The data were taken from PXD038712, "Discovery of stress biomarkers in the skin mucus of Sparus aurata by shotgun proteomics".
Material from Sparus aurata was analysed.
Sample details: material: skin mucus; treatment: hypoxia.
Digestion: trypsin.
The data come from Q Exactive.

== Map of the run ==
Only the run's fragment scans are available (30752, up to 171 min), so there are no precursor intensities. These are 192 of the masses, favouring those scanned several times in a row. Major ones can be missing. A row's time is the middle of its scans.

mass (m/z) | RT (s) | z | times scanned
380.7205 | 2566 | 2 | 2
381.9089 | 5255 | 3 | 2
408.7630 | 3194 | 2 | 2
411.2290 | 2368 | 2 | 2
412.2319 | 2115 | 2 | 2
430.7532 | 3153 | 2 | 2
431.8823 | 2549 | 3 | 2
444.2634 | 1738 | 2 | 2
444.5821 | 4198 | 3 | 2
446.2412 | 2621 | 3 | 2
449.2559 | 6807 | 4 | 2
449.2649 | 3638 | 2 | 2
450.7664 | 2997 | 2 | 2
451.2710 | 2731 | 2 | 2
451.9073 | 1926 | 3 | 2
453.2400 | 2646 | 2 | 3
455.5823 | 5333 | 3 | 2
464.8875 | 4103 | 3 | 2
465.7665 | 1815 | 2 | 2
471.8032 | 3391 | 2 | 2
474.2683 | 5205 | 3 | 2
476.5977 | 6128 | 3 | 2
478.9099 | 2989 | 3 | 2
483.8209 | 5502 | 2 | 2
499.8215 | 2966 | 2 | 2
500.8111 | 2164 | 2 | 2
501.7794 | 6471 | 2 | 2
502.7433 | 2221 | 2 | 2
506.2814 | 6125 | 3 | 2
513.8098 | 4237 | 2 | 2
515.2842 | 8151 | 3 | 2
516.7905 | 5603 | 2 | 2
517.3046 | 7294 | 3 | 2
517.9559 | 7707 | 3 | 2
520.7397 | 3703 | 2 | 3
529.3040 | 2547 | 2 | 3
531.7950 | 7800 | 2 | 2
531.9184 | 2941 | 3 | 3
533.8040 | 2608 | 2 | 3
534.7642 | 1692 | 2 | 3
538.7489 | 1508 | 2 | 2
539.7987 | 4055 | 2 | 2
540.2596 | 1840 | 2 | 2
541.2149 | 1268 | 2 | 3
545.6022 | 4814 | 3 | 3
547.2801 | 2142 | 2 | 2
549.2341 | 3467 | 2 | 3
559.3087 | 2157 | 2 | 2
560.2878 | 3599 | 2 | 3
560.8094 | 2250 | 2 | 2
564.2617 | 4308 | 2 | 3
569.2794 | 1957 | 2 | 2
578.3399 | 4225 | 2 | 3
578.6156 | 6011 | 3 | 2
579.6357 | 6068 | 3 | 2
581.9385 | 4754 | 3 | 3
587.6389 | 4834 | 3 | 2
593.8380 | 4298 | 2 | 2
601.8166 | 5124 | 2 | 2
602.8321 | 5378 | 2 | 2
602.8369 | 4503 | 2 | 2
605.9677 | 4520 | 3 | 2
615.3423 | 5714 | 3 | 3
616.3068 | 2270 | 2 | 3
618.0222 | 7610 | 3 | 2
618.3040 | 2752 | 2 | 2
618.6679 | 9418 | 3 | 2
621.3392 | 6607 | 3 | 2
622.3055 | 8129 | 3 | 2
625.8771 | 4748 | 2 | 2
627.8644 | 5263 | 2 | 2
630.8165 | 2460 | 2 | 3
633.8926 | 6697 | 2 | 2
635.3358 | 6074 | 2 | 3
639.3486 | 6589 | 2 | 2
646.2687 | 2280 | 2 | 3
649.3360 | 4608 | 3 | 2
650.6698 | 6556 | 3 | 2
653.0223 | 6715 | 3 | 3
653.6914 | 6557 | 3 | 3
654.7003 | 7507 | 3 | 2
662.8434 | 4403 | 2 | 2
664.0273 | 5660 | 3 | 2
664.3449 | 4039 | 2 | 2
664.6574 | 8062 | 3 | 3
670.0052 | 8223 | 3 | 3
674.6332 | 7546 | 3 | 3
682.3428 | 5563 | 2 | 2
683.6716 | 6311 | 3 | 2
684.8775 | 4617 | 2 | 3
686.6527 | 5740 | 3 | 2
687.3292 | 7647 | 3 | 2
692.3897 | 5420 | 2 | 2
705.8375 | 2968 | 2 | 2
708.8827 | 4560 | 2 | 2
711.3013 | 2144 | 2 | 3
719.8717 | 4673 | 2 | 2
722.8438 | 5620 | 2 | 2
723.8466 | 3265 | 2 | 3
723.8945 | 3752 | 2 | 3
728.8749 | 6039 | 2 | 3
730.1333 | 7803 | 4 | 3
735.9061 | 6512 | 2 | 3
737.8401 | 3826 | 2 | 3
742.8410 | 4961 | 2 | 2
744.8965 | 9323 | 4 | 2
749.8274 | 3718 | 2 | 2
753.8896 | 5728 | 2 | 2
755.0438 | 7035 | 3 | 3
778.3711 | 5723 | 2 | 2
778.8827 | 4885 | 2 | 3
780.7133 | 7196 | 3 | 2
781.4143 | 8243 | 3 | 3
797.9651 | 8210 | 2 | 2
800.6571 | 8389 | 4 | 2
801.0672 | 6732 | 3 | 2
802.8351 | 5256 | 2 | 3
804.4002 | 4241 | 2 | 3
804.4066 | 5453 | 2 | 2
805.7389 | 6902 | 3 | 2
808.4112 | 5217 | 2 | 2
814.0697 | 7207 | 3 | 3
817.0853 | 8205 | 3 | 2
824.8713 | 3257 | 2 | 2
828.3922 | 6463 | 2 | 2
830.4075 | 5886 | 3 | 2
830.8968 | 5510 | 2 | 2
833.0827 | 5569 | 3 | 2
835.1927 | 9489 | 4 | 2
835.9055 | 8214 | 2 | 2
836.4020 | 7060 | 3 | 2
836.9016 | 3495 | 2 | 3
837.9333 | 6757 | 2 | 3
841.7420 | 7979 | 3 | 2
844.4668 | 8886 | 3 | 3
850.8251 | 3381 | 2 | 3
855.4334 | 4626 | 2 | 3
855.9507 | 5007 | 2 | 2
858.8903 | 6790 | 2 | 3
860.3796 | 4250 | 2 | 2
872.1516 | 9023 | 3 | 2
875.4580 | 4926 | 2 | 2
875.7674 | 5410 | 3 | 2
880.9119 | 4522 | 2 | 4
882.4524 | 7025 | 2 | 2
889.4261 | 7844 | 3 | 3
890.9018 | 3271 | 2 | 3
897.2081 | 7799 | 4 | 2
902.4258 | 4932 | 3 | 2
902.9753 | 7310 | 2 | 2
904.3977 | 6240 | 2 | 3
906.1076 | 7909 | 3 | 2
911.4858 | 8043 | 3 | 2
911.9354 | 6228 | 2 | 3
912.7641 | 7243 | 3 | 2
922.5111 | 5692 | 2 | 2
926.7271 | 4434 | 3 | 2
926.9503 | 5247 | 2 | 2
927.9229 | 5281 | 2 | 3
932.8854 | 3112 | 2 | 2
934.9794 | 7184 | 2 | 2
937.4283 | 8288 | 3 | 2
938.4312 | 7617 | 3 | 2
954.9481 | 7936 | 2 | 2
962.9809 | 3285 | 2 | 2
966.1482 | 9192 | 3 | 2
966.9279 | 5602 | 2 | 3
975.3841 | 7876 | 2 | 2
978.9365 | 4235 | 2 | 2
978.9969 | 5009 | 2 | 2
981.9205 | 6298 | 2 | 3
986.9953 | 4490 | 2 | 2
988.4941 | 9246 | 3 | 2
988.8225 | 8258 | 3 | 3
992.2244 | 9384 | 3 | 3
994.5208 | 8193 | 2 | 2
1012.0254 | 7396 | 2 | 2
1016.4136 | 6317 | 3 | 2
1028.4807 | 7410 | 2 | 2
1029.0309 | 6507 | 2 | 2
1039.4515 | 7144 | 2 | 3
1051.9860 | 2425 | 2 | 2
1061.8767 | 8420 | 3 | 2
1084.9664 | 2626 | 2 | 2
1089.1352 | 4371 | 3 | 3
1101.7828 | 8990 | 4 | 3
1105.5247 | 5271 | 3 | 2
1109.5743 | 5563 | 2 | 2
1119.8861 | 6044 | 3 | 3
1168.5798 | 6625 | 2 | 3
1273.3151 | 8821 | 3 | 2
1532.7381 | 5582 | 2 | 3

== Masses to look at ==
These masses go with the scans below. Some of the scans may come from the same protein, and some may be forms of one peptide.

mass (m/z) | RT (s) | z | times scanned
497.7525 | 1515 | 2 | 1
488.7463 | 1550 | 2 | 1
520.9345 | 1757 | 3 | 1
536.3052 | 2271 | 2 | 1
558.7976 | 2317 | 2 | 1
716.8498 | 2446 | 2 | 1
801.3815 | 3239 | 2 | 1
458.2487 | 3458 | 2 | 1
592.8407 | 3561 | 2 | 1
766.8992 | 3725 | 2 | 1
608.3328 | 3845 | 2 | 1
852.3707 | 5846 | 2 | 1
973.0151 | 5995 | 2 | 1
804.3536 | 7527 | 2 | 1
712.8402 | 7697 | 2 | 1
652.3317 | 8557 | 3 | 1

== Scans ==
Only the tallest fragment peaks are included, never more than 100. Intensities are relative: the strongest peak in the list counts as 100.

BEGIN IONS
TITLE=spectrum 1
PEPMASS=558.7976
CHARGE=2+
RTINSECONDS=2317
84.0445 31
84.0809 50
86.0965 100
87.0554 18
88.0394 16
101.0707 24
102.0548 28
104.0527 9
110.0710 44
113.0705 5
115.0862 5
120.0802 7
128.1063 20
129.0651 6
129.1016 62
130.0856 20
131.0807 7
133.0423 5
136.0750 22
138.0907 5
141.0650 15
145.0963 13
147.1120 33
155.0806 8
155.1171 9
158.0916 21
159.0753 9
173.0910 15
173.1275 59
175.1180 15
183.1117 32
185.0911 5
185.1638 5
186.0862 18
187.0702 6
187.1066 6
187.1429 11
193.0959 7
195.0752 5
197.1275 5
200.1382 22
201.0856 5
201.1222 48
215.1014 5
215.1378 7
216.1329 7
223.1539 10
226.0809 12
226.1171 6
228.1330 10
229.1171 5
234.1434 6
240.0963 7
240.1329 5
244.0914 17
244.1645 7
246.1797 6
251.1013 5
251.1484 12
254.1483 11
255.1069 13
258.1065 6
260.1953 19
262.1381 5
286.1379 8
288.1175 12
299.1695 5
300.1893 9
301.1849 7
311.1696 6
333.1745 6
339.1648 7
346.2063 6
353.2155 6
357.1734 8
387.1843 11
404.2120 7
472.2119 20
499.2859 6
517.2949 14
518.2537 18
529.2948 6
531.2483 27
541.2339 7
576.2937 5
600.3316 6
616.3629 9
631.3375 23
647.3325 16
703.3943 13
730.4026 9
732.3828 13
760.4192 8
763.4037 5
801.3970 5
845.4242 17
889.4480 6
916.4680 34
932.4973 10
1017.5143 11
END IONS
Potential peptides:
1) VTADVINAADK: almost certain, 99%
Interpreted peaks:
| m/z | ion |
|---|---|
| 84.0809 | immonium K-NH3 |
| 86.0965 | immonium L/I |
| 87.0554 | immonium N |
| 88.0394 | immonium D |
| 129.1016 | y1-H2O |
| 130.0856 | y1-NH3 |
| 147.1120 | y1 |
| 173.1275 | a2 |
| 183.1117 | b2-H2O |
| 201.1222 | b2 |
| 244.1645 | a3 |
| 254.1483 | b3-H2O |
| 258.1065 | int(AAD) |
| 262.1381 | y2 |
| 286.1379 | int(ADV) |
| 288.1175 | int(TAD) |
| 299.1695 | int(INA) |
| 333.1745 | y3 |
| 387.1843 | b4 |
| 404.2120 | y4 |
| 518.2537 | y5 |
| 631.3375 | y6 |
| 730.4026 | y7 |
| 845.4242 | y8 |
| 916.4680 | y9 |
| 1017.5143 | y10 |

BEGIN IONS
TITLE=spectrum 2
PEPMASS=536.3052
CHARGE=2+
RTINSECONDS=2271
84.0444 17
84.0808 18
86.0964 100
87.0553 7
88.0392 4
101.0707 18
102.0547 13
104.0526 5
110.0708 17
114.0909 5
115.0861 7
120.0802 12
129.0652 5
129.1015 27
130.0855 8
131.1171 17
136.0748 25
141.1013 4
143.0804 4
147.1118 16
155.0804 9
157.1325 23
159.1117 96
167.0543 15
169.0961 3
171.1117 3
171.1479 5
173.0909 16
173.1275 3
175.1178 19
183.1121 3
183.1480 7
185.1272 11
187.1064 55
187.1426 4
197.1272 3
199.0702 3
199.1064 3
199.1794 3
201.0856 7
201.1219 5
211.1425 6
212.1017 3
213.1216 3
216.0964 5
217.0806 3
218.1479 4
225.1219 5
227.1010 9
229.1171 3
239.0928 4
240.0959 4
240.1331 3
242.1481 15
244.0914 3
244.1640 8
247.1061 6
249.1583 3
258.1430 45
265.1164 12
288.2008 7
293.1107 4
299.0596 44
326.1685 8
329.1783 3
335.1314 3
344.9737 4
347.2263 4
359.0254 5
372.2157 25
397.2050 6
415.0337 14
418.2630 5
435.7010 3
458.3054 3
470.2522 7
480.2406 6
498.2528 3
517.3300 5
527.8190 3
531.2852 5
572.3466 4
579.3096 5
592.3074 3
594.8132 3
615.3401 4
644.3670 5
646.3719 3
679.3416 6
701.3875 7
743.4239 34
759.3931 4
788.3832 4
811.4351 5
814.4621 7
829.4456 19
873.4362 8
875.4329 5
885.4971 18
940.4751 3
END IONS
Potential peptides:
1) SVAAPEVATVK: almost certain, 99%
Interpreted peaks:
| m/z | ion |
|---|---|
| 84.0444 | immonium E-H2O |
| 84.0808 | immonium K-NH3 |
| 102.0547 | immonium E |
| 129.1015 | y1-H2O |
| 130.0855 | y1-NH3 |
| 147.1118 | y1 |
| 159.1117 | a2 |
| 169.0961 | b2-H2O |
| 187.1064 | b2 |
| 240.1331 | b3-H2O |
| 242.1481 | int(VAA) |
| 258.1430 | b3 |
| 326.1685 | int(PEV) |
| 329.1783 | b4 |
| 347.2263 | y3 |
| 372.2157 | y7^2 |
| 397.2050 | int(APEV) |
| 418.2630 | y4 |
| 498.2528 | int(PEVAT) |
| 517.3300 | y5 |
| 646.3719 | y6 |
| 743.4239 | y7 |
| 814.4621 | y8 |
| 885.4971 | y9 |

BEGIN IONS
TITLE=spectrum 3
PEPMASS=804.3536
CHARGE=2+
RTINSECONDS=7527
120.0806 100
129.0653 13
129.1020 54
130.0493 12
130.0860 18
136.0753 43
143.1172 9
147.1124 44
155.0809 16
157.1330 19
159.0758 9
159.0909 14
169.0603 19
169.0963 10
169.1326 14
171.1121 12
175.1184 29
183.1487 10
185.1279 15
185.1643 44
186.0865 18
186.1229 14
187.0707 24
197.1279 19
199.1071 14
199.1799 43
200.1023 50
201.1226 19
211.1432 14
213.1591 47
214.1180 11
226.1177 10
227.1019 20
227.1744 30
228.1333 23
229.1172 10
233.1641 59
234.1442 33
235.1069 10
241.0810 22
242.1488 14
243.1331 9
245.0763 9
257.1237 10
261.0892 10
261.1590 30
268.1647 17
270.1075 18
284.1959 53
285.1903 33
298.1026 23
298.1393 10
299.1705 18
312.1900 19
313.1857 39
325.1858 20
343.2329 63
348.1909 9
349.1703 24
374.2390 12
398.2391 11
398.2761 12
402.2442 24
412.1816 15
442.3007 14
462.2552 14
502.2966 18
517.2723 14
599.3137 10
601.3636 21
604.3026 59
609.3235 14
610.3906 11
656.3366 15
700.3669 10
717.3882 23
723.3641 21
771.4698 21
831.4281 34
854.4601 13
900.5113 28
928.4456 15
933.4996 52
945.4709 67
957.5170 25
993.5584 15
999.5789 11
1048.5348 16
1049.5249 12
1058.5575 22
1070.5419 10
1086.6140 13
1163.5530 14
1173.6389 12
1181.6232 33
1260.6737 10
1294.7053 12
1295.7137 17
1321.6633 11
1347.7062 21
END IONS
Potential peptides:
1) EGEEDDPLNFLDSK: almost certain, 99%
Interpreted peaks:
| m/z | ion |
|---|---|
| 120.0806 | immonium F |
| 129.1020 | y1-H2O |
| 130.0860 | y1-NH3 |
| 147.1124 | y1 |
| 159.0758 | a2 |
| 169.0603 | b2-H2O |
| 187.0707 | b2 |
| 234.1442 | y2 |
| 298.1026 | b3-H2O |
| 349.1703 | y3 |
| 462.2552 | y4 |
| 609.3235 | y5 |
| 723.3641 | y6 |
| 933.4996 | y8 |
| 1048.5348 | y9 |
| 1163.5530 | y10 |
Probably co-isolated: AGALLGMSTSYIVPVK, 2+, precursor 803.95. Ions: b2 129.0653, b3 200.1023, b4 313.1857, y3 343.2329, y4 442.3007, y9 993.5584, y11 1181.6232, y12 1294.7053

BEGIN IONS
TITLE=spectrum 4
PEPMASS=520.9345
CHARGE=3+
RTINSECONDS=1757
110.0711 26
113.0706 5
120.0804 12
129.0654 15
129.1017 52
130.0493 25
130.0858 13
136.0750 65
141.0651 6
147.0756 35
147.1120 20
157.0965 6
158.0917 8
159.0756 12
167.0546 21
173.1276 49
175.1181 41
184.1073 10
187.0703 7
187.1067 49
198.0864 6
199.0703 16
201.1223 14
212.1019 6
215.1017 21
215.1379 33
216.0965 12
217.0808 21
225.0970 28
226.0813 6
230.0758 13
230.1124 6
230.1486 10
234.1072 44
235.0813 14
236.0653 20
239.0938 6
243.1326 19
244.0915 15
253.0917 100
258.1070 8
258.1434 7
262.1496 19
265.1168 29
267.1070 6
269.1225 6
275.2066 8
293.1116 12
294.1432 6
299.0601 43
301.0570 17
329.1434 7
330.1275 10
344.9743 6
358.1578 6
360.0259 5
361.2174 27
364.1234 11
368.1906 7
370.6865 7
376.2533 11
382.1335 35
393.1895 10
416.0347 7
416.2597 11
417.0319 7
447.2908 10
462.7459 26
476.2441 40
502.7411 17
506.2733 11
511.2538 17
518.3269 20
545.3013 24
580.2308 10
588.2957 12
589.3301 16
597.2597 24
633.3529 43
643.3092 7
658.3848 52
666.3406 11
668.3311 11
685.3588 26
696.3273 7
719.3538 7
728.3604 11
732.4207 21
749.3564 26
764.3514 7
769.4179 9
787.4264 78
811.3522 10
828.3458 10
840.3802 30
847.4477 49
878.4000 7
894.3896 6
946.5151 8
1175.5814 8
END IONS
Potential peptides:
1) AGTGVDNVDVDAATKK: almost certain, 99%
Interpreted peaks:
| m/z | ion |
|---|---|
| 129.0654 | b2 |
| 129.1017 | y1-H2O |
| 130.0858 | y1-NH3 |
| 147.1120 | y1 |
| 212.1019 | b3-H2O |
| 230.1124 | b3 |
| 269.1225 | b4-H2O |
| 275.2066 | y2 |
| 368.1906 | b5-H2O |
| 376.2533 | y3 |
| 447.2908 | y4 |
| 518.3269 | y5 |
| 588.2957 | y11^2 |
| 597.2597 | b7-H2O |
| 633.3529 | y6 |
| 666.3406 | y13^2 |
| 696.3273 | b8-H2O |
| 732.4207 | y7 |
| 811.3522 | b9-H2O |
| 847.4477 | y8 |
| 946.5151 | y9 |
| 1175.5814 | y11 |

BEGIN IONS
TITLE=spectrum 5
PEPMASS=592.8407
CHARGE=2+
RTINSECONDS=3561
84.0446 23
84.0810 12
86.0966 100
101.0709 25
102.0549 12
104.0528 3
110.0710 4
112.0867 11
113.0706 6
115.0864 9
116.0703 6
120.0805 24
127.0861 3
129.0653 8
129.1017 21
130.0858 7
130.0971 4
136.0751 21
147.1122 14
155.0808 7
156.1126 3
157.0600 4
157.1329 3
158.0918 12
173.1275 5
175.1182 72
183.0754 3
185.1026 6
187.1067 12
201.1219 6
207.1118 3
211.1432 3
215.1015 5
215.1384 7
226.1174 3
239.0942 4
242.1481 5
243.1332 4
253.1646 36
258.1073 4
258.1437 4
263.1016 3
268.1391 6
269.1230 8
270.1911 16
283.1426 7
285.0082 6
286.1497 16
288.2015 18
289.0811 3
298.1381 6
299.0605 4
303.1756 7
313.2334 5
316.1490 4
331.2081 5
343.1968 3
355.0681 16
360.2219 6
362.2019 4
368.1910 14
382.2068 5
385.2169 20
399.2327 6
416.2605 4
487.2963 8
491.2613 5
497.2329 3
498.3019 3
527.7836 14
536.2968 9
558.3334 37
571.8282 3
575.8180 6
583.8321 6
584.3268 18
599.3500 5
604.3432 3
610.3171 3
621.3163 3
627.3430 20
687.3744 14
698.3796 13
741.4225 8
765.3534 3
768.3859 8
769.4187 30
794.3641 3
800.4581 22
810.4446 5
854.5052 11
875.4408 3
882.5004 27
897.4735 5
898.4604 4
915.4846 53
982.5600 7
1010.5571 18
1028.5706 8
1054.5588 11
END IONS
Potential peptides:
1) IRDLEAALQR: almost certain, 99%
Interpreted peaks:
| m/z | ion |
|---|---|
| 84.0446 | immonium E-H2O |
| 86.0966 | immonium L/I |
| 101.0709 | immonium Q |
| 102.0549 | immonium E |
| 112.0867 | immonium R-NH3 |
| 158.0918 | y1-NH3 |
| 175.1182 | y1 |
| 215.1384 | int(LE-CO) |
| 242.1481 | int(LQ) |
| 243.1332 | int(LE) |
| 253.1646 | b2-NH3 |
| 270.1911 | b2 |
| 286.1497 | y2-NH3 |
| 303.1756 | y2 |
| 368.1910 | b3-NH3 |
| 385.2169 | b3 |
| 399.2327 | y3-NH3 |
| 416.2605 | y3 |
| 487.2963 | y4 |
| 498.3019 | b4 |
| 527.7836 | y9-NH3^2 |
| 536.2968 | y9^2 |
| 558.3334 | y5 |
| 583.8321 | p-H2O^2 |
| 584.3268 | p-NH3^2 |
| 599.3500 | a5 |
| 610.3171 | b5-NH3 |
| 627.3430 | b5 |
| 687.3744 | y6 |
| 698.3796 | b6 |
| 741.4225 | a7 |
| 769.4187 | b7 |
| 800.4581 | y7 |
| 854.5052 | a8 |
| 882.5004 | b8 |
| 897.4735 | y8-H2O |
| 898.4604 | y8-NH3 |
| 915.4846 | y8 |
| 982.5600 | a9 |
| 1010.5571 | b9 |
| 1054.5588 | y9-NH3 |

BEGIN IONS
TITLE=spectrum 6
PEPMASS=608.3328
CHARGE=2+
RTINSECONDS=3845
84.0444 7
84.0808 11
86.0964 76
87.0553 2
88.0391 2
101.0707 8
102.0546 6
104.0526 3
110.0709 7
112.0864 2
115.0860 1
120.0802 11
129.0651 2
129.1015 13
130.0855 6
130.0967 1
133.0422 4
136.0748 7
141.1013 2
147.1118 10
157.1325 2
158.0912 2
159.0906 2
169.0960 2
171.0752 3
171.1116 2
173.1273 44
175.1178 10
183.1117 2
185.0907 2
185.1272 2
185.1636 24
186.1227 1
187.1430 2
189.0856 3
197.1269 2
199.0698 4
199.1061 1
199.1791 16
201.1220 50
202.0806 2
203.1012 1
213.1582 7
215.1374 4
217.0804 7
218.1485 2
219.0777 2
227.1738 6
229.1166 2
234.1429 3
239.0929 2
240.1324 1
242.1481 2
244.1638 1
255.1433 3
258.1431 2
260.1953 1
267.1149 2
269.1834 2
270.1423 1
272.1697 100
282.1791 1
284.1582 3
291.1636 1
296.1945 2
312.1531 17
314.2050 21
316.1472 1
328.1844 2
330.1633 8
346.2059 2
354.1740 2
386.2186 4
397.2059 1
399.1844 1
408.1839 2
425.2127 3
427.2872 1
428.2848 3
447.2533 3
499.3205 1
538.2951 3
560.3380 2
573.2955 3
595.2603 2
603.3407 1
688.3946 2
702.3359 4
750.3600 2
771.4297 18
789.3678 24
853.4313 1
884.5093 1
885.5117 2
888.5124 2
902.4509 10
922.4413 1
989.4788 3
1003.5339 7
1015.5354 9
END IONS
Potential peptides:
1) TVLISESVDPR: almost certain, 99%
Interpreted peaks:
| m/z | ion |
|---|---|
| 84.0444 | immonium E-H2O |
| 86.0964 | immonium L/I |
| 88.0391 | immonium D |
| 102.0546 | immonium E |
| 112.0864 | immonium R-NH3 |
| 158.0912 | y1-NH3 |
| 173.1273 | a2 |
| 175.1178 | y1 |
| 183.1117 | b2-H2O |
| 185.1636 | int(VL-CO) |
| 189.0856 | int(SE-CO) |
| 199.0698 | int(SE-H2O) |
| 199.1791 | int(LI-CO) |
| 201.1220 | b2 |
| 213.1582 | int(VL) |
| 217.0804 | int(SE) |
| 227.1738 | int(LI) |
| 255.1433 | y2-NH3 |
| 272.1697 | y2 |
| 296.1945 | b3-H2O |
| 312.1531 | int(VDP) |
| 314.2050 | b3 |
| 316.1472 | int(ESV) |
| 330.1633 | int(ISE) |
| 399.1844 | int(SVDP) |
| 427.2872 | b4 |
| 573.2955 | y5 |
| 702.3359 | y6 |
| 789.3678 | y7 |
| 902.4509 | y8 |
| 1015.5354 | y9 |

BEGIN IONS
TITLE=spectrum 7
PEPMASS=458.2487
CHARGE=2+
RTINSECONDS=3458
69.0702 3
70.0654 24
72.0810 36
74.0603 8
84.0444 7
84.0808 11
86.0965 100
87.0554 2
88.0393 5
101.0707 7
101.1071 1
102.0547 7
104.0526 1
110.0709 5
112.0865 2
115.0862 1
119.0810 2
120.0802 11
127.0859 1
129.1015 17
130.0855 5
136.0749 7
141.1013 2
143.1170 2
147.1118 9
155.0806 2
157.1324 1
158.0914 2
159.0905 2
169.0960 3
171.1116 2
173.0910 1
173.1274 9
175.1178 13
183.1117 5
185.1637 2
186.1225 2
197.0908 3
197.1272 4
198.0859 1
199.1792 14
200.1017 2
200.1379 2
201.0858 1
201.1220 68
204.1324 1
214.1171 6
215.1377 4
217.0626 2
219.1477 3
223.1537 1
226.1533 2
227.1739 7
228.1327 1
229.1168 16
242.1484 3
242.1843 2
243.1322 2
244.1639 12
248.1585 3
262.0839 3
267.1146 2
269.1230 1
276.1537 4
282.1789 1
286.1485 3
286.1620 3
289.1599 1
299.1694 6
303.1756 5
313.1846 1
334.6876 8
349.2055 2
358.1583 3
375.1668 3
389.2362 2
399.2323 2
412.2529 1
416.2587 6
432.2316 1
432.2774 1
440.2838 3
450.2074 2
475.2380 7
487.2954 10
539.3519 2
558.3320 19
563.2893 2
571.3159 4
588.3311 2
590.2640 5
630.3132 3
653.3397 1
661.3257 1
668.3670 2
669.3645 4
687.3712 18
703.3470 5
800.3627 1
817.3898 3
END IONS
Relative to scan 5, this peptide measures about 269.18 Da lighter. Shared peaks include that scan's y1, y2, y3, y4, y5 and y6. Shifted by that mass: scan 5's b4 to 229.1168 (b2 here), b5 to 358.1583 (b3 here).
Potential peptides:
1) DLEAALQR: almost certain, 99%
Interpreted peaks:
| m/z | ion |
|---|---|
| 84.0444 | immonium E-H2O |
| 86.0965 | immonium L/I |
| 88.0393 | a1 |
| 101.0707 | immonium Q |
| 102.0547 | immonium E |
| 112.0865 | immonium R-NH3 |
| 158.0914 | y1-NH3 |
| 173.0910 | int(EA-CO) |
| 175.1178 | y1 |
| 201.0858 | int(EA) |
| 201.1220 | a2 |
| 215.1377 | int(LE-CO) |
| 229.1168 | b2 |
| 242.1484 | int(LQ) |
| 243.1322 | int(LE) |
| 286.1485 | y2-NH3 |
| 303.1756 | y2 |
| 313.1846 | int(ALQ) |
| 358.1583 | b3 |
| 399.2323 | y3-NH3 |
| 416.2587 | y3 |
| 487.2954 | y4 |
| 558.3320 | y5 |
| 669.3645 | y6-H2O |
| 687.3712 | y6 |

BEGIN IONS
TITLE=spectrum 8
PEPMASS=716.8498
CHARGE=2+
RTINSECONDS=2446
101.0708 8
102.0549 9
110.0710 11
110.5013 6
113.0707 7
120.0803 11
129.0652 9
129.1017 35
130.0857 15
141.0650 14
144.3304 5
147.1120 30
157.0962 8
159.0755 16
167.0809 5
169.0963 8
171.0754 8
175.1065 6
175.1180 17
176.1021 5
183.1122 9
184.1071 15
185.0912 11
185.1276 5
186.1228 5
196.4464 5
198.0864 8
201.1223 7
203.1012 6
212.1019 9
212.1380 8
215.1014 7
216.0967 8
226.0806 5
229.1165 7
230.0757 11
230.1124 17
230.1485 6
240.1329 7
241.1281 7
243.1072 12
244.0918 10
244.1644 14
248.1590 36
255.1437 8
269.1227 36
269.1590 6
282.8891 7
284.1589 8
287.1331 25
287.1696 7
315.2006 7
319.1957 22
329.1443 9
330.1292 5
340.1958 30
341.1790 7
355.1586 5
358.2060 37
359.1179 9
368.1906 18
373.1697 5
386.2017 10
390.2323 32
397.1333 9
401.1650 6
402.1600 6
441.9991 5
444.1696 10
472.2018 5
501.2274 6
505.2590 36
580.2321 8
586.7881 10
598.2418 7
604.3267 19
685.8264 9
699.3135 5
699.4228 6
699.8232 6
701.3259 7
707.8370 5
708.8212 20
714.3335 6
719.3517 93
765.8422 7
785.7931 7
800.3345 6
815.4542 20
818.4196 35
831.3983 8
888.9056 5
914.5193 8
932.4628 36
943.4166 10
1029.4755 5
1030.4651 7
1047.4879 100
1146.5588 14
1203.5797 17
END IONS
Relative to scan 4, the neutral mass is about 128.10 Da lighter. Shared peaks include scan 4's b2, b3 and y1. Moved by the same mass: that scan's y3 to 248.1590 (y2 here), y4 to 319.1957 (y3 here), y5 to 390.2323 (y4 here), y6 to 505.2590 (y5 here), y7 to 604.3267 (y6 here).
Potential peptides:
1) AGTGVDNVDVDAATK: almost certain, 99%
Interpreted peaks:
| m/z | ion |
|---|---|
| 101.0708 | a2 |
| 129.0652 | b2 |
| 129.1017 | y1-H2O |
| 130.0857 | y1-NH3 |
| 141.0650 | int(GT-H2O) |
| 147.1120 | y1 |
| 157.0962 | int(GV) |
| 159.0755 | int(GT) |
| 198.0864 | int(GTG-H2O) |
| 212.1019 | b3-H2O |
| 215.1014 | int(VD) |
| 216.0967 | int(GTG) |
| 230.0757 | int(DN) |
| 230.1124 | b3 |
| 230.1485 | y2-H2O |
| 248.1590 | y2 |
| 269.1227 | b4-H2O |
| 287.1331 | b4 |
| 319.1957 | y3 |
| 329.1443 | int(VDN) |
| 330.1292 | int(DVD) |
| 358.2060 | a5 |
| 368.1906 | b5-H2O |
| 373.1697 | int(TGVD) |
| 386.2017 | b5 |
| 390.2323 | y4 |
| 401.1650 | int(DVDA) |
| 444.1696 | int(DNVD) |
| 501.2274 | b6 |
| 505.2590 | y5 |
| 598.2418 | b7-NH3 |
| 604.3267 | y6 |
| 707.8370 | p-H2O^2 |
| 714.3335 | b8 |
| 719.3517 | y7 |
| 818.4196 | y8 |
| 932.4628 | y9 |
| 1029.4755 | y10-H2O |
| 1030.4651 | y10-NH3 |
| 1047.4879 | y10 |
| 1146.5588 | y11 |
| 1203.5797 | y12 |

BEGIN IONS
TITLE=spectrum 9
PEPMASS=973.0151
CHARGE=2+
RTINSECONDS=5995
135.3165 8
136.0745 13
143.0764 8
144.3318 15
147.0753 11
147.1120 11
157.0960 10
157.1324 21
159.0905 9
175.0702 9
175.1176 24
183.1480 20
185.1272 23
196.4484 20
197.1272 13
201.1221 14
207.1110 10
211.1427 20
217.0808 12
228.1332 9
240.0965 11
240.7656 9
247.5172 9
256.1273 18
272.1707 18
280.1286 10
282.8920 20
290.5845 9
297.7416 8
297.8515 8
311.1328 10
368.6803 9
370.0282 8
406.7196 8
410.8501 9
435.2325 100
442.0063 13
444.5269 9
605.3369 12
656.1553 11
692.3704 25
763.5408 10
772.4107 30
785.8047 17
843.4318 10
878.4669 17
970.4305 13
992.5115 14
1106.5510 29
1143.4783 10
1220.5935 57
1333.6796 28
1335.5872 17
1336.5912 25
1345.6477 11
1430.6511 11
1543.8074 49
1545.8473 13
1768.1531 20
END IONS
Potential peptides: none found

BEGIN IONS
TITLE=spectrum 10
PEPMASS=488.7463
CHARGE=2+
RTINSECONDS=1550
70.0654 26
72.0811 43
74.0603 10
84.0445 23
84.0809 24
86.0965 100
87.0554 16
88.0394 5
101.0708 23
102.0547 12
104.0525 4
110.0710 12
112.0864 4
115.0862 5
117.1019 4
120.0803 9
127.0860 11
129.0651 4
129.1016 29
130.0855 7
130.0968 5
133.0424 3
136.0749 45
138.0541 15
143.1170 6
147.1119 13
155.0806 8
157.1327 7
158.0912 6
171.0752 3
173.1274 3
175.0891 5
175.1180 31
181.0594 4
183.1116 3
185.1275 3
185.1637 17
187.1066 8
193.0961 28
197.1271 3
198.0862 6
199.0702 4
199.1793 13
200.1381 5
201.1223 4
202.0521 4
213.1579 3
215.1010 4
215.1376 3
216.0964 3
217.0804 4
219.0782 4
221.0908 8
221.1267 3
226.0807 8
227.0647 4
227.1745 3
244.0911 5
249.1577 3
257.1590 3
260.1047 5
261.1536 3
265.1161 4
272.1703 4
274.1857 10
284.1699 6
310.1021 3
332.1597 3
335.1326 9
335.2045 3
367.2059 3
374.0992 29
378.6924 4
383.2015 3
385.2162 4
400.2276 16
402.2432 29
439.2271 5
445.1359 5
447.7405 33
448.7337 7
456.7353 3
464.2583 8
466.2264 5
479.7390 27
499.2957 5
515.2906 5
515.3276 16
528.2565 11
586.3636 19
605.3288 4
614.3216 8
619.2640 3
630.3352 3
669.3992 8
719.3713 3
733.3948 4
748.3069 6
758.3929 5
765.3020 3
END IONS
Potential peptides:
1) QDM(ox)ALQVR: almost certain, 99%
Interpreted peaks:
| m/z | ion |
|---|---|
| 72.0811 | immonium V |
| 84.0445 | immonium Q-NH3 |
| 86.0965 | immonium L/I |
| 88.0394 | immonium D |
| 101.0708 | a1 |
| 104.0525 | immonium M |
| 112.0864 | immonium R-NH3 |
| 158.0912 | y1-NH3 |
| 175.1180 | y1 |
| 216.0964 | a2 |
| 226.0807 | b2-H2O |
| 227.0647 | b2-NH3 |
| 244.0911 | b2 |
| 257.1590 | y2-NH3 |
| 274.1857 | y2 |
| 332.1597 | int(M(ox)AL) |
| 335.2045 | y6-CH4SO^2 |
| 367.2059 | y6^2 |
| 374.0992 | b3-NH3 |
| 385.2162 | y3-NH3 |
| 402.2432 | y3 |
| 445.1359 | b4-NH3 |
| 479.7390 | p-H2O^2 |
| 515.3276 | y4 |
| 586.3636 | y5 |
| 669.3992 | y6-CH4SO |
| 733.3948 | y6 |

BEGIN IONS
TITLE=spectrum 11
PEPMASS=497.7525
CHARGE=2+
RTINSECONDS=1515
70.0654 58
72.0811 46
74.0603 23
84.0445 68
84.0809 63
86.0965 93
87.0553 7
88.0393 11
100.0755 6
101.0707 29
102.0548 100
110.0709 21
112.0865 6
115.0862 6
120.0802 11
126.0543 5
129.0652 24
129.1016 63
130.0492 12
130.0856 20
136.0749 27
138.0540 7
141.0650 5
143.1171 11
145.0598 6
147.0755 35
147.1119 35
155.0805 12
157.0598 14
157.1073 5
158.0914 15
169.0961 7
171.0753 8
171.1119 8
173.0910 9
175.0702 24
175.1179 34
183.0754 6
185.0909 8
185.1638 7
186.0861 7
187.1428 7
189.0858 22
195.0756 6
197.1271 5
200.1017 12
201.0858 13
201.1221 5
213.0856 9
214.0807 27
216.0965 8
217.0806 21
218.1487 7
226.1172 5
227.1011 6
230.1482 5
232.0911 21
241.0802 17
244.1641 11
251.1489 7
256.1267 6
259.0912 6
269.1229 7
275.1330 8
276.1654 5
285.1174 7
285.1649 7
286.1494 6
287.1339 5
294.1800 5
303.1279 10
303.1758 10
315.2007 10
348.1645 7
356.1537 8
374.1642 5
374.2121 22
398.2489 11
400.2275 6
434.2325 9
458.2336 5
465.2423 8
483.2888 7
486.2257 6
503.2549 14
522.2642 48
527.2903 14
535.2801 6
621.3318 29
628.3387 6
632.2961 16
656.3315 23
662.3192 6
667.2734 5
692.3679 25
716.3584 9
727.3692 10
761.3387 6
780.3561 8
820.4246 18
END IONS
Potential peptides:
1) SSGAAVGGGGFK: almost certain, 99%
Interpreted peaks:
| m/z | ion |
|---|---|
| 72.0811 | immonium V |
| 84.0809 | immonium K-NH3 |
| 120.0802 | immonium F |
| 129.1016 | y1-H2O |
| 130.0856 | y1-NH3 |
| 147.0755 | a2 |
| 147.1119 | y1 |
| 157.0598 | b2-H2O |
| 175.0702 | b2 |
| 200.1017 | int(GAA) |
| 214.0807 | b3-H2O |
| 216.0965 | int(SGA) |
| 232.0911 | b3 |
| 275.1330 | a4 |
| 285.1174 | b4-H2O |
| 287.1339 | int(SGAA) |
| 294.1800 | y2 |
| 303.1279 | b4 |
| 356.1537 | b5-H2O |
| 374.1642 | b5 |
| 465.2423 | y5 |
| 522.2642 | y6 |
| 621.3318 | y7 |
| 692.3679 | y8 |
| 820.4246 | y10 |

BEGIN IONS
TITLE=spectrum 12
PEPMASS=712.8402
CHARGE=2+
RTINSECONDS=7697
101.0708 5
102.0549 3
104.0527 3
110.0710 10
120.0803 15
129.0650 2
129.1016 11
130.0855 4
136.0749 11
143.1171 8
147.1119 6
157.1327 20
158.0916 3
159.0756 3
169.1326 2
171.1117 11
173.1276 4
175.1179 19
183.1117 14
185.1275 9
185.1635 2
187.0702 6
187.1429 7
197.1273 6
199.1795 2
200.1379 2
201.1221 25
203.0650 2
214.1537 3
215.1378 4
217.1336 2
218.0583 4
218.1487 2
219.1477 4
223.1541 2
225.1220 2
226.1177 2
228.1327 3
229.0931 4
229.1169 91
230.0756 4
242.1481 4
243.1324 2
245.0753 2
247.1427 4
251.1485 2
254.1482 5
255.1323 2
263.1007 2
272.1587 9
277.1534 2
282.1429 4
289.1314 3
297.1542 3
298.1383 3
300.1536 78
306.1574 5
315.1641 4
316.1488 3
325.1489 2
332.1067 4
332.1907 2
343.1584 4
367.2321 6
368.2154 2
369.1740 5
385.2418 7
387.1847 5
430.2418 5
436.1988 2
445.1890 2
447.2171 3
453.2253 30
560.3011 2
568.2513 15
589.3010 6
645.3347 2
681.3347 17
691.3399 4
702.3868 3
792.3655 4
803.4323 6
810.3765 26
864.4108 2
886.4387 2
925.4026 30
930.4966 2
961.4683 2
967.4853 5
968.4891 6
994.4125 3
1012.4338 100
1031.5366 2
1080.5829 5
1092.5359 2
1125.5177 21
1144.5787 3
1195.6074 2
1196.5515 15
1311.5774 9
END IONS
Potential peptides:
1) LDALSDEIDFMR: almost certain, 99%
Interpreted peaks:
| m/z | ion |
|---|---|
| 102.0549 | immonium E |
| 104.0527 | immonium M |
| 120.0803 | immonium F |
| 157.1327 | int(AL-CO) |
| 158.0916 | y1-NH3 |
| 159.0756 | int(DA-CO) |
| 175.1179 | y1 |
| 185.1275 | int(AL) |
| 187.0702 | int(DA) |
| 201.1221 | a2 |
| 203.0650 | int(SD) |
| 215.1378 | int(EI-CO) |
| 225.1220 | int(EI-H2O) |
| 229.1169 | b2 |
| 243.1324 | int(EI) |
| 245.0753 | int(DE) |
| 263.1007 | int(DF) |
| 272.1587 | a3 |
| 282.1429 | b3-H2O |
| 289.1314 | y2-NH3 |
| 298.1383 | int(LSD-H2O) |
| 300.1536 | b3 |
| 306.1574 | y2 |
| 316.1488 | int(LSD) |
| 332.1067 | int(SDE) |
| 387.1847 | int(DALS) |
| 436.1988 | y3-NH3 |
| 445.1890 | int(LSDE) |
| 453.2253 | y3 |
| 568.2513 | y4 |
| 681.3347 | y5 |
| 792.3655 | y6-H2O |
| 810.3765 | y6 |
| 925.4026 | y7 |
| 1012.4338 | y8 |
| 1125.5177 | y9 |
| 1196.5515 | y10 |
| 1311.5774 | y11 |

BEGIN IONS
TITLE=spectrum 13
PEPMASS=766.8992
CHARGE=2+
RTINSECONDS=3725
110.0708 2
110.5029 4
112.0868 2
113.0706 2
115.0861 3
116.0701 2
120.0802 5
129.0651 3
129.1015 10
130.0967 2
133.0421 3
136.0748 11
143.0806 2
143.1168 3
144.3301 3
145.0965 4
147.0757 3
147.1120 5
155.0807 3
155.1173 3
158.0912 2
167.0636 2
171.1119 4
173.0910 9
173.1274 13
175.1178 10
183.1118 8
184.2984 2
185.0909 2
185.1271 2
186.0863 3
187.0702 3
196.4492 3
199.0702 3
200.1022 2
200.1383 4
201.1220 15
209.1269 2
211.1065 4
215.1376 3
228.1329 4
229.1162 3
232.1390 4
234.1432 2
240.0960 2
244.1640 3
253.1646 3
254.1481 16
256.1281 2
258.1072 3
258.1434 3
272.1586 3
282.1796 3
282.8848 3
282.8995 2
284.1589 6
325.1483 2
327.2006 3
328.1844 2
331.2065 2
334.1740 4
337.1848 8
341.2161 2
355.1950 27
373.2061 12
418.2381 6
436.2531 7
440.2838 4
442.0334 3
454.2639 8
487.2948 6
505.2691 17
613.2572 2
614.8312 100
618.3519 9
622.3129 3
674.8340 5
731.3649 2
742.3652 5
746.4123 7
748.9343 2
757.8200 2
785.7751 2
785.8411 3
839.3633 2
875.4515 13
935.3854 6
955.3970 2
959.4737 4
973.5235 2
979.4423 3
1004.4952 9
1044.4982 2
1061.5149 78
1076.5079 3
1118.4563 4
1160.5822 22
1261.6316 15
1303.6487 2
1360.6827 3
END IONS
Potential peptides:
1) ATVTVGEEQISSVGR: almost certain, 99%
Interpreted peaks:
| m/z | ion |
|---|---|
| 112.0868 | immonium R-NH3 |
| 145.0965 | a2 |
| 155.0807 | b2-H2O |
| 158.0912 | y1-NH3 |
| 173.0910 | b2 |
| 173.1274 | int(TV-CO) |
| 175.1178 | y1 |
| 183.1118 | int(TV-H2O) |
| 187.0702 | int(GE) |
| 201.1220 | int(TV) |
| 232.1390 | y2 |
| 240.0960 | int(EQ-H2O) |
| 244.1640 | a3 |
| 254.1481 | b3-H2O |
| 258.1072 | int(EQ) |
| 258.1434 | int(TVG) |
| 272.1586 | b3 |
| 331.2065 | y3 |
| 355.1950 | b4-H2O |
| 373.2061 | b4 |
| 418.2381 | y4 |
| 454.2639 | b5-H2O |
| 505.2691 | y5 |
| 618.3519 | y6 |
| 622.3129 | y12-H2O^2 |
| 746.4123 | y7 |
| 875.4515 | y8 |
| 1004.4952 | y9 |
| 1044.4982 | y10-NH3 |
| 1061.5149 | y10 |
| 1160.5822 | y11 |
| 1261.6316 | y12 |

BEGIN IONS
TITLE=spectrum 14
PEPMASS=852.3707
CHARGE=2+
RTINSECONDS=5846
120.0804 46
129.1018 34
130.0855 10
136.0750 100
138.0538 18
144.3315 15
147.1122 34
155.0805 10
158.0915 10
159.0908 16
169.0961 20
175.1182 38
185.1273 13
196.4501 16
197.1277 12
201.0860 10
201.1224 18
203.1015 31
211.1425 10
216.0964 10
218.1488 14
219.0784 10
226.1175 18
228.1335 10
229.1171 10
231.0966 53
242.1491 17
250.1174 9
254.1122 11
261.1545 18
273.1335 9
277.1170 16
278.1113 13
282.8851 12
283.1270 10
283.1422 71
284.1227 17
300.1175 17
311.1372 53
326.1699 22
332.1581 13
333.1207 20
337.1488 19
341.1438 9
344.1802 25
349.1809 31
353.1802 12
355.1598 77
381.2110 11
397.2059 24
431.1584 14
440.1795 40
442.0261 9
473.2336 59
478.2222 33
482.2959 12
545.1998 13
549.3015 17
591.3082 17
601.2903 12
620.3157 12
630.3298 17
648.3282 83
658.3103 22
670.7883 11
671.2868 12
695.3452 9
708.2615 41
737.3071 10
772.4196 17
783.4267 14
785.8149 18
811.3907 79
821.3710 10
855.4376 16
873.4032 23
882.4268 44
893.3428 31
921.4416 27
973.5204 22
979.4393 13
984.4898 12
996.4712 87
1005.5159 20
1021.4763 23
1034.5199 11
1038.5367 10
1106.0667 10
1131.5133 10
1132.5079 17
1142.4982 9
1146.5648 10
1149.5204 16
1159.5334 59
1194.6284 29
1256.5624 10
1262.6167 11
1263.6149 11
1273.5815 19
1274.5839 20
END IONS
Potential peptides:
1) (pyro)-QTSMNYNAYGLESSR: almost certain, 99%
Interpreted peaks:
| m/z | ion |
|---|---|
| 136.0750 | immonium Y |
| 158.0915 | y1-NH3 |
| 175.1182 | y1 |
| 300.1175 | b3 |
| 332.1581 | y3-NH3 |
| 333.1207 | int(SMN) |
| 349.1809 | y3 |
| 431.1584 | b4 |
| 478.2222 | y4 |
| 545.1998 | b5 |
| 591.3082 | y5 |
| 648.3282 | y6 |
| 708.2615 | b6 |
| 811.3907 | y7 |
| 882.4268 | y8 |
| 893.3428 | b8 |
| 979.4393 | y9-NH3 |
| 996.4712 | y9 |
| 1142.4982 | y10-NH3 |
| 1159.5334 | y10 |
| 1273.5815 | y11 |
| 1274.5839 | y11 13C |

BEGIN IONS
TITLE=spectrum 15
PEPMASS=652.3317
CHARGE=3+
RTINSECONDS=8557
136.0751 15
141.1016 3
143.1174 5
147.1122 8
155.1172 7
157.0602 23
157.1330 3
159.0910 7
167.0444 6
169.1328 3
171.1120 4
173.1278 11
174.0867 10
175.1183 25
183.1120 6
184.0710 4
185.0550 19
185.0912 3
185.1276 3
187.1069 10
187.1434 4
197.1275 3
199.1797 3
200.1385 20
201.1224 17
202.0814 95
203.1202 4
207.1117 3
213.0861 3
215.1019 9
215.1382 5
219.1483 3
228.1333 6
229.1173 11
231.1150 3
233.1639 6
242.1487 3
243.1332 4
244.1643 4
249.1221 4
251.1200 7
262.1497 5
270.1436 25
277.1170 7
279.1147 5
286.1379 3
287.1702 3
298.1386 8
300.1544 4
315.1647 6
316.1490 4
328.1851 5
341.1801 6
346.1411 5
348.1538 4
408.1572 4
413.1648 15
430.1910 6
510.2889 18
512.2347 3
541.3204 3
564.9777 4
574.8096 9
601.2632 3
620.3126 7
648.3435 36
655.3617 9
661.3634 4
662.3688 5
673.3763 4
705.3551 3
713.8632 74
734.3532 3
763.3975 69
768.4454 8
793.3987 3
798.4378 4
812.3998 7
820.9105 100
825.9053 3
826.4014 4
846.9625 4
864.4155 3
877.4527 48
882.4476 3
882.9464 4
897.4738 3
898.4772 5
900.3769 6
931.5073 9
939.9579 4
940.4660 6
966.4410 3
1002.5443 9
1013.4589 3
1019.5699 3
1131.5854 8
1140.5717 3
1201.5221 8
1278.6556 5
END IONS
Potential peptides:
1) SNIDVMFEAYINNLRR: almost certain, 99%
Interpreted peaks:
| m/z | ion |
|---|---|
| 136.0751 | immonium Y |
| 174.0867 | a2 |
| 175.1183 | y1 |
| 184.0710 | b2-H2O |
| 185.0550 | b2-NH3 |
| 187.1069 | int(DV-CO) |
| 200.1385 | int(NI-CO) |
| 201.1224 | int(ID-CO) |
| 202.0814 | b2 |
| 203.1202 | int(VM-CO) |
| 215.1019 | int(DV) |
| 228.1333 | int(NI) |
| 229.1173 | int(ID) |
| 231.1150 | int(VM) |
| 249.1221 | int(FE-CO) |
| 251.1200 | int(MF-CO) |
| 277.1170 | int(FE) |
| 279.1147 | int(MF) |
| 287.1702 | a3 |
| 298.1386 | b3-NH3 |
| 315.1647 | b3 |
| 328.1851 | y5-NH3^2 |
| 346.1411 | int(DVM) |
| 348.1538 | int(FEA) |
| 408.1572 | int(MFE) |
| 413.1648 | b4-NH3 |
| 430.1910 | b4 |
| 510.2889 | y8^2 |
| 512.2347 | b5-NH3 |
| 541.3204 | y4-NH3 |
| 574.8096 | y9^2 |
| 648.3435 | y10^2 |
| 655.3617 | y5-NH3 |
| 705.3551 | y11-NH3^2 |
| 713.8632 | y11^2 |
| 763.3975 | y12^2 |
| 768.4454 | y6-NH3 |
| 812.3998 | y13-NH3^2 |
| 820.9105 | y13^2 |
| 877.4527 | y14^2 |
| 931.5073 | y7-NH3 |
| 1002.5443 | y8-NH3 |
| 1019.5699 | y8 |
| 1131.5854 | y9-NH3 |
| 1278.6556 | y10-NH3 |

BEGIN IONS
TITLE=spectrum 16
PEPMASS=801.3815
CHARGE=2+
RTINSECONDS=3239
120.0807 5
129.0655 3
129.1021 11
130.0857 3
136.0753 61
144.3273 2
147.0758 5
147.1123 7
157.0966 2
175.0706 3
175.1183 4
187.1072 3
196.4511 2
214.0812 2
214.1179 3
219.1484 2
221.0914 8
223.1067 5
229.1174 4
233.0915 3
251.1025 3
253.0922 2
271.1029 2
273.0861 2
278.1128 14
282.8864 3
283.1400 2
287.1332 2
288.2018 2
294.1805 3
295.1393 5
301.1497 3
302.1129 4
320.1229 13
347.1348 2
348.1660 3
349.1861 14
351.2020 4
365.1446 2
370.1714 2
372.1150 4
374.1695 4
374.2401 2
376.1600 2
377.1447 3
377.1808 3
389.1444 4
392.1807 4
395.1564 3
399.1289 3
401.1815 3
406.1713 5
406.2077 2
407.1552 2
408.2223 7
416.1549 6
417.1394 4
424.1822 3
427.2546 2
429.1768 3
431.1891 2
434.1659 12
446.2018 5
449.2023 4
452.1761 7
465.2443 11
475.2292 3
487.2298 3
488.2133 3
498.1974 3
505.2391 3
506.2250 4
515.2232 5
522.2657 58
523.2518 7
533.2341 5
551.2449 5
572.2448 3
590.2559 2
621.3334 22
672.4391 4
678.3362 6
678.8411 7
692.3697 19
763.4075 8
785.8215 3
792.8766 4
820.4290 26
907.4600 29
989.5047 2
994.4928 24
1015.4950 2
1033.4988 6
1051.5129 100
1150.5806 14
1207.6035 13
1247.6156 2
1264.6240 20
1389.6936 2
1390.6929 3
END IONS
Relative to scan 11, the neutral mass is about 607.26 Da heavier. Recurring here: scan 11's b2, y1, y2, y5, y6, y7, y8 and y10.
Potential peptides:
1) SSYGGVGSSGAAVGGGGFK: almost certain, 99%
Interpreted peaks:
| m/z | ion |
|---|---|
| 120.0807 | immonium F |
| 129.0655 | int(GA) |
| 129.1021 | y1-H2O |
| 130.0857 | y1-NH3 |
| 136.0753 | immonium Y |
| 147.0758 | a2 |
| 147.1123 | y1 |
| 157.0966 | int(GV) |
| 175.0706 | b2 |
| 214.1179 | int(GGV) |
| 221.0914 | int(YG) |
| 223.1067 | int(SY-CO) |
| 233.0915 | int(SY-H2O) |
| 251.1025 | int(SY) |
| 278.1128 | int(YGG) |
| 287.1332 | int(SGAA) |
| 294.1805 | y2 |
| 301.1497 | int(GVGS) |
| 320.1229 | b3-H2O |
| 351.2020 | y3 |
| 365.1446 | int(SYGG) |
| 377.1447 | b4-H2O |
| 377.1808 | int(YGGV) |
| 395.1564 | b4 |
| 408.2223 | y4 |
| 424.1822 | a5 |
| 434.1659 | b5-H2O |
| 452.1761 | b5 |
| 465.2443 | y5 |
| 505.2391 | y6-NH3 |
| 522.2657 | y6 |
| 523.2518 | a6 |
| 533.2341 | b6-H2O |
| 551.2449 | b6 |
| 590.2559 | b7-H2O |
| 621.3334 | y7 |
| 692.3697 | y8 |
| 763.4075 | y9 |
| 820.4290 | y10 |
| 907.4600 | y11 |
| 994.4928 | y12 |
| 1033.4988 | y13-H2O |
| 1051.5129 | y13 |
| 1150.5806 | y14 |
| 1207.6035 | y15 |
| 1264.6240 | y16 |

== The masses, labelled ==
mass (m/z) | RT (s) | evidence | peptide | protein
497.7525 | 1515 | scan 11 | SSGAAVGGGGFK | Keratin, type II cytoskeletal 8-like (A0A671XHD7) (or a close relative)
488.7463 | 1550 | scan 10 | QDM(ox)ALQVR | Keratin, type II cytoskeletal 8-like (A0A671XHD7) (or a close relative)
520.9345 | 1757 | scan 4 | AGTGVDNVDVDAATKK | PHGDH
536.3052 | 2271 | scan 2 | SVAAPEVATVK | Keratin, type II cytoskeletal 8-like (A0A671XHD7) (or a close relative)
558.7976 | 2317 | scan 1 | VTADVINAADK | PHGDH
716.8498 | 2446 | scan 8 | AGTGVDNVDVDAATK | PHGDH
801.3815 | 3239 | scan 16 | SSYGGVGSSGAAVGGGGFK | Keratin, type II cytoskeletal 8-like (A0A671XHD7) (or a close relative)
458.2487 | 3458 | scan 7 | DLEAALQR | Keratin, type II cytoskeletal 8-like (A0A671XHD7) (or a close relative)
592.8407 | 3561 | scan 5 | IRDLEAALQR | Keratin, type II cytoskeletal 8-like (A0A671XHD7) (or a close relative)
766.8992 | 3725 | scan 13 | ATVTVGEEQISSVGR | DTD1
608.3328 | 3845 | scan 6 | TVLISESVDPR | PHGDH
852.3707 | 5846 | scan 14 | (pyro)-QTSMNYNAYGLESSR | Keratin, type II cytoskeletal 8-like (A0A671XHD7) (or a close relative)
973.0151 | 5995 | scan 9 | unassigned | -
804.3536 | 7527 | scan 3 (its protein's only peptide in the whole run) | EGEEDDPLNFLDSK | RRP12 (rests on one peptide)
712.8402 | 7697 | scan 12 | LDALSDEIDFMR | Keratin, type II cytoskeletal 8-like (A0A671XHD7) (or a close relative)
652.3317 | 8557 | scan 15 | SNIDVMFEAYINNLRR | Keratin, type II cytoskeletal 8-like (A0A671XHD7) (or a close relative)

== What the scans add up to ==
- Scans 1, 4, 6 and 8: 4 peptides of D-3-phosphoglycerate dehydrogenase (PHGDH, A0A671YUI3). These scans cover residues 8-18, 59-69 and 76-91 of its 528 residues.
- Scans 2, 5, 7, 10, 11, 12, 14, 15 and 16: 9 peptides of Keratin, type II cytoskeletal 8-like (LOC115583920, A0A671XHD7). These scans cover residues 74-92, 203-218, 283-294, 422-431, 434-441, 482-496 and 522-532 of its 613 residues.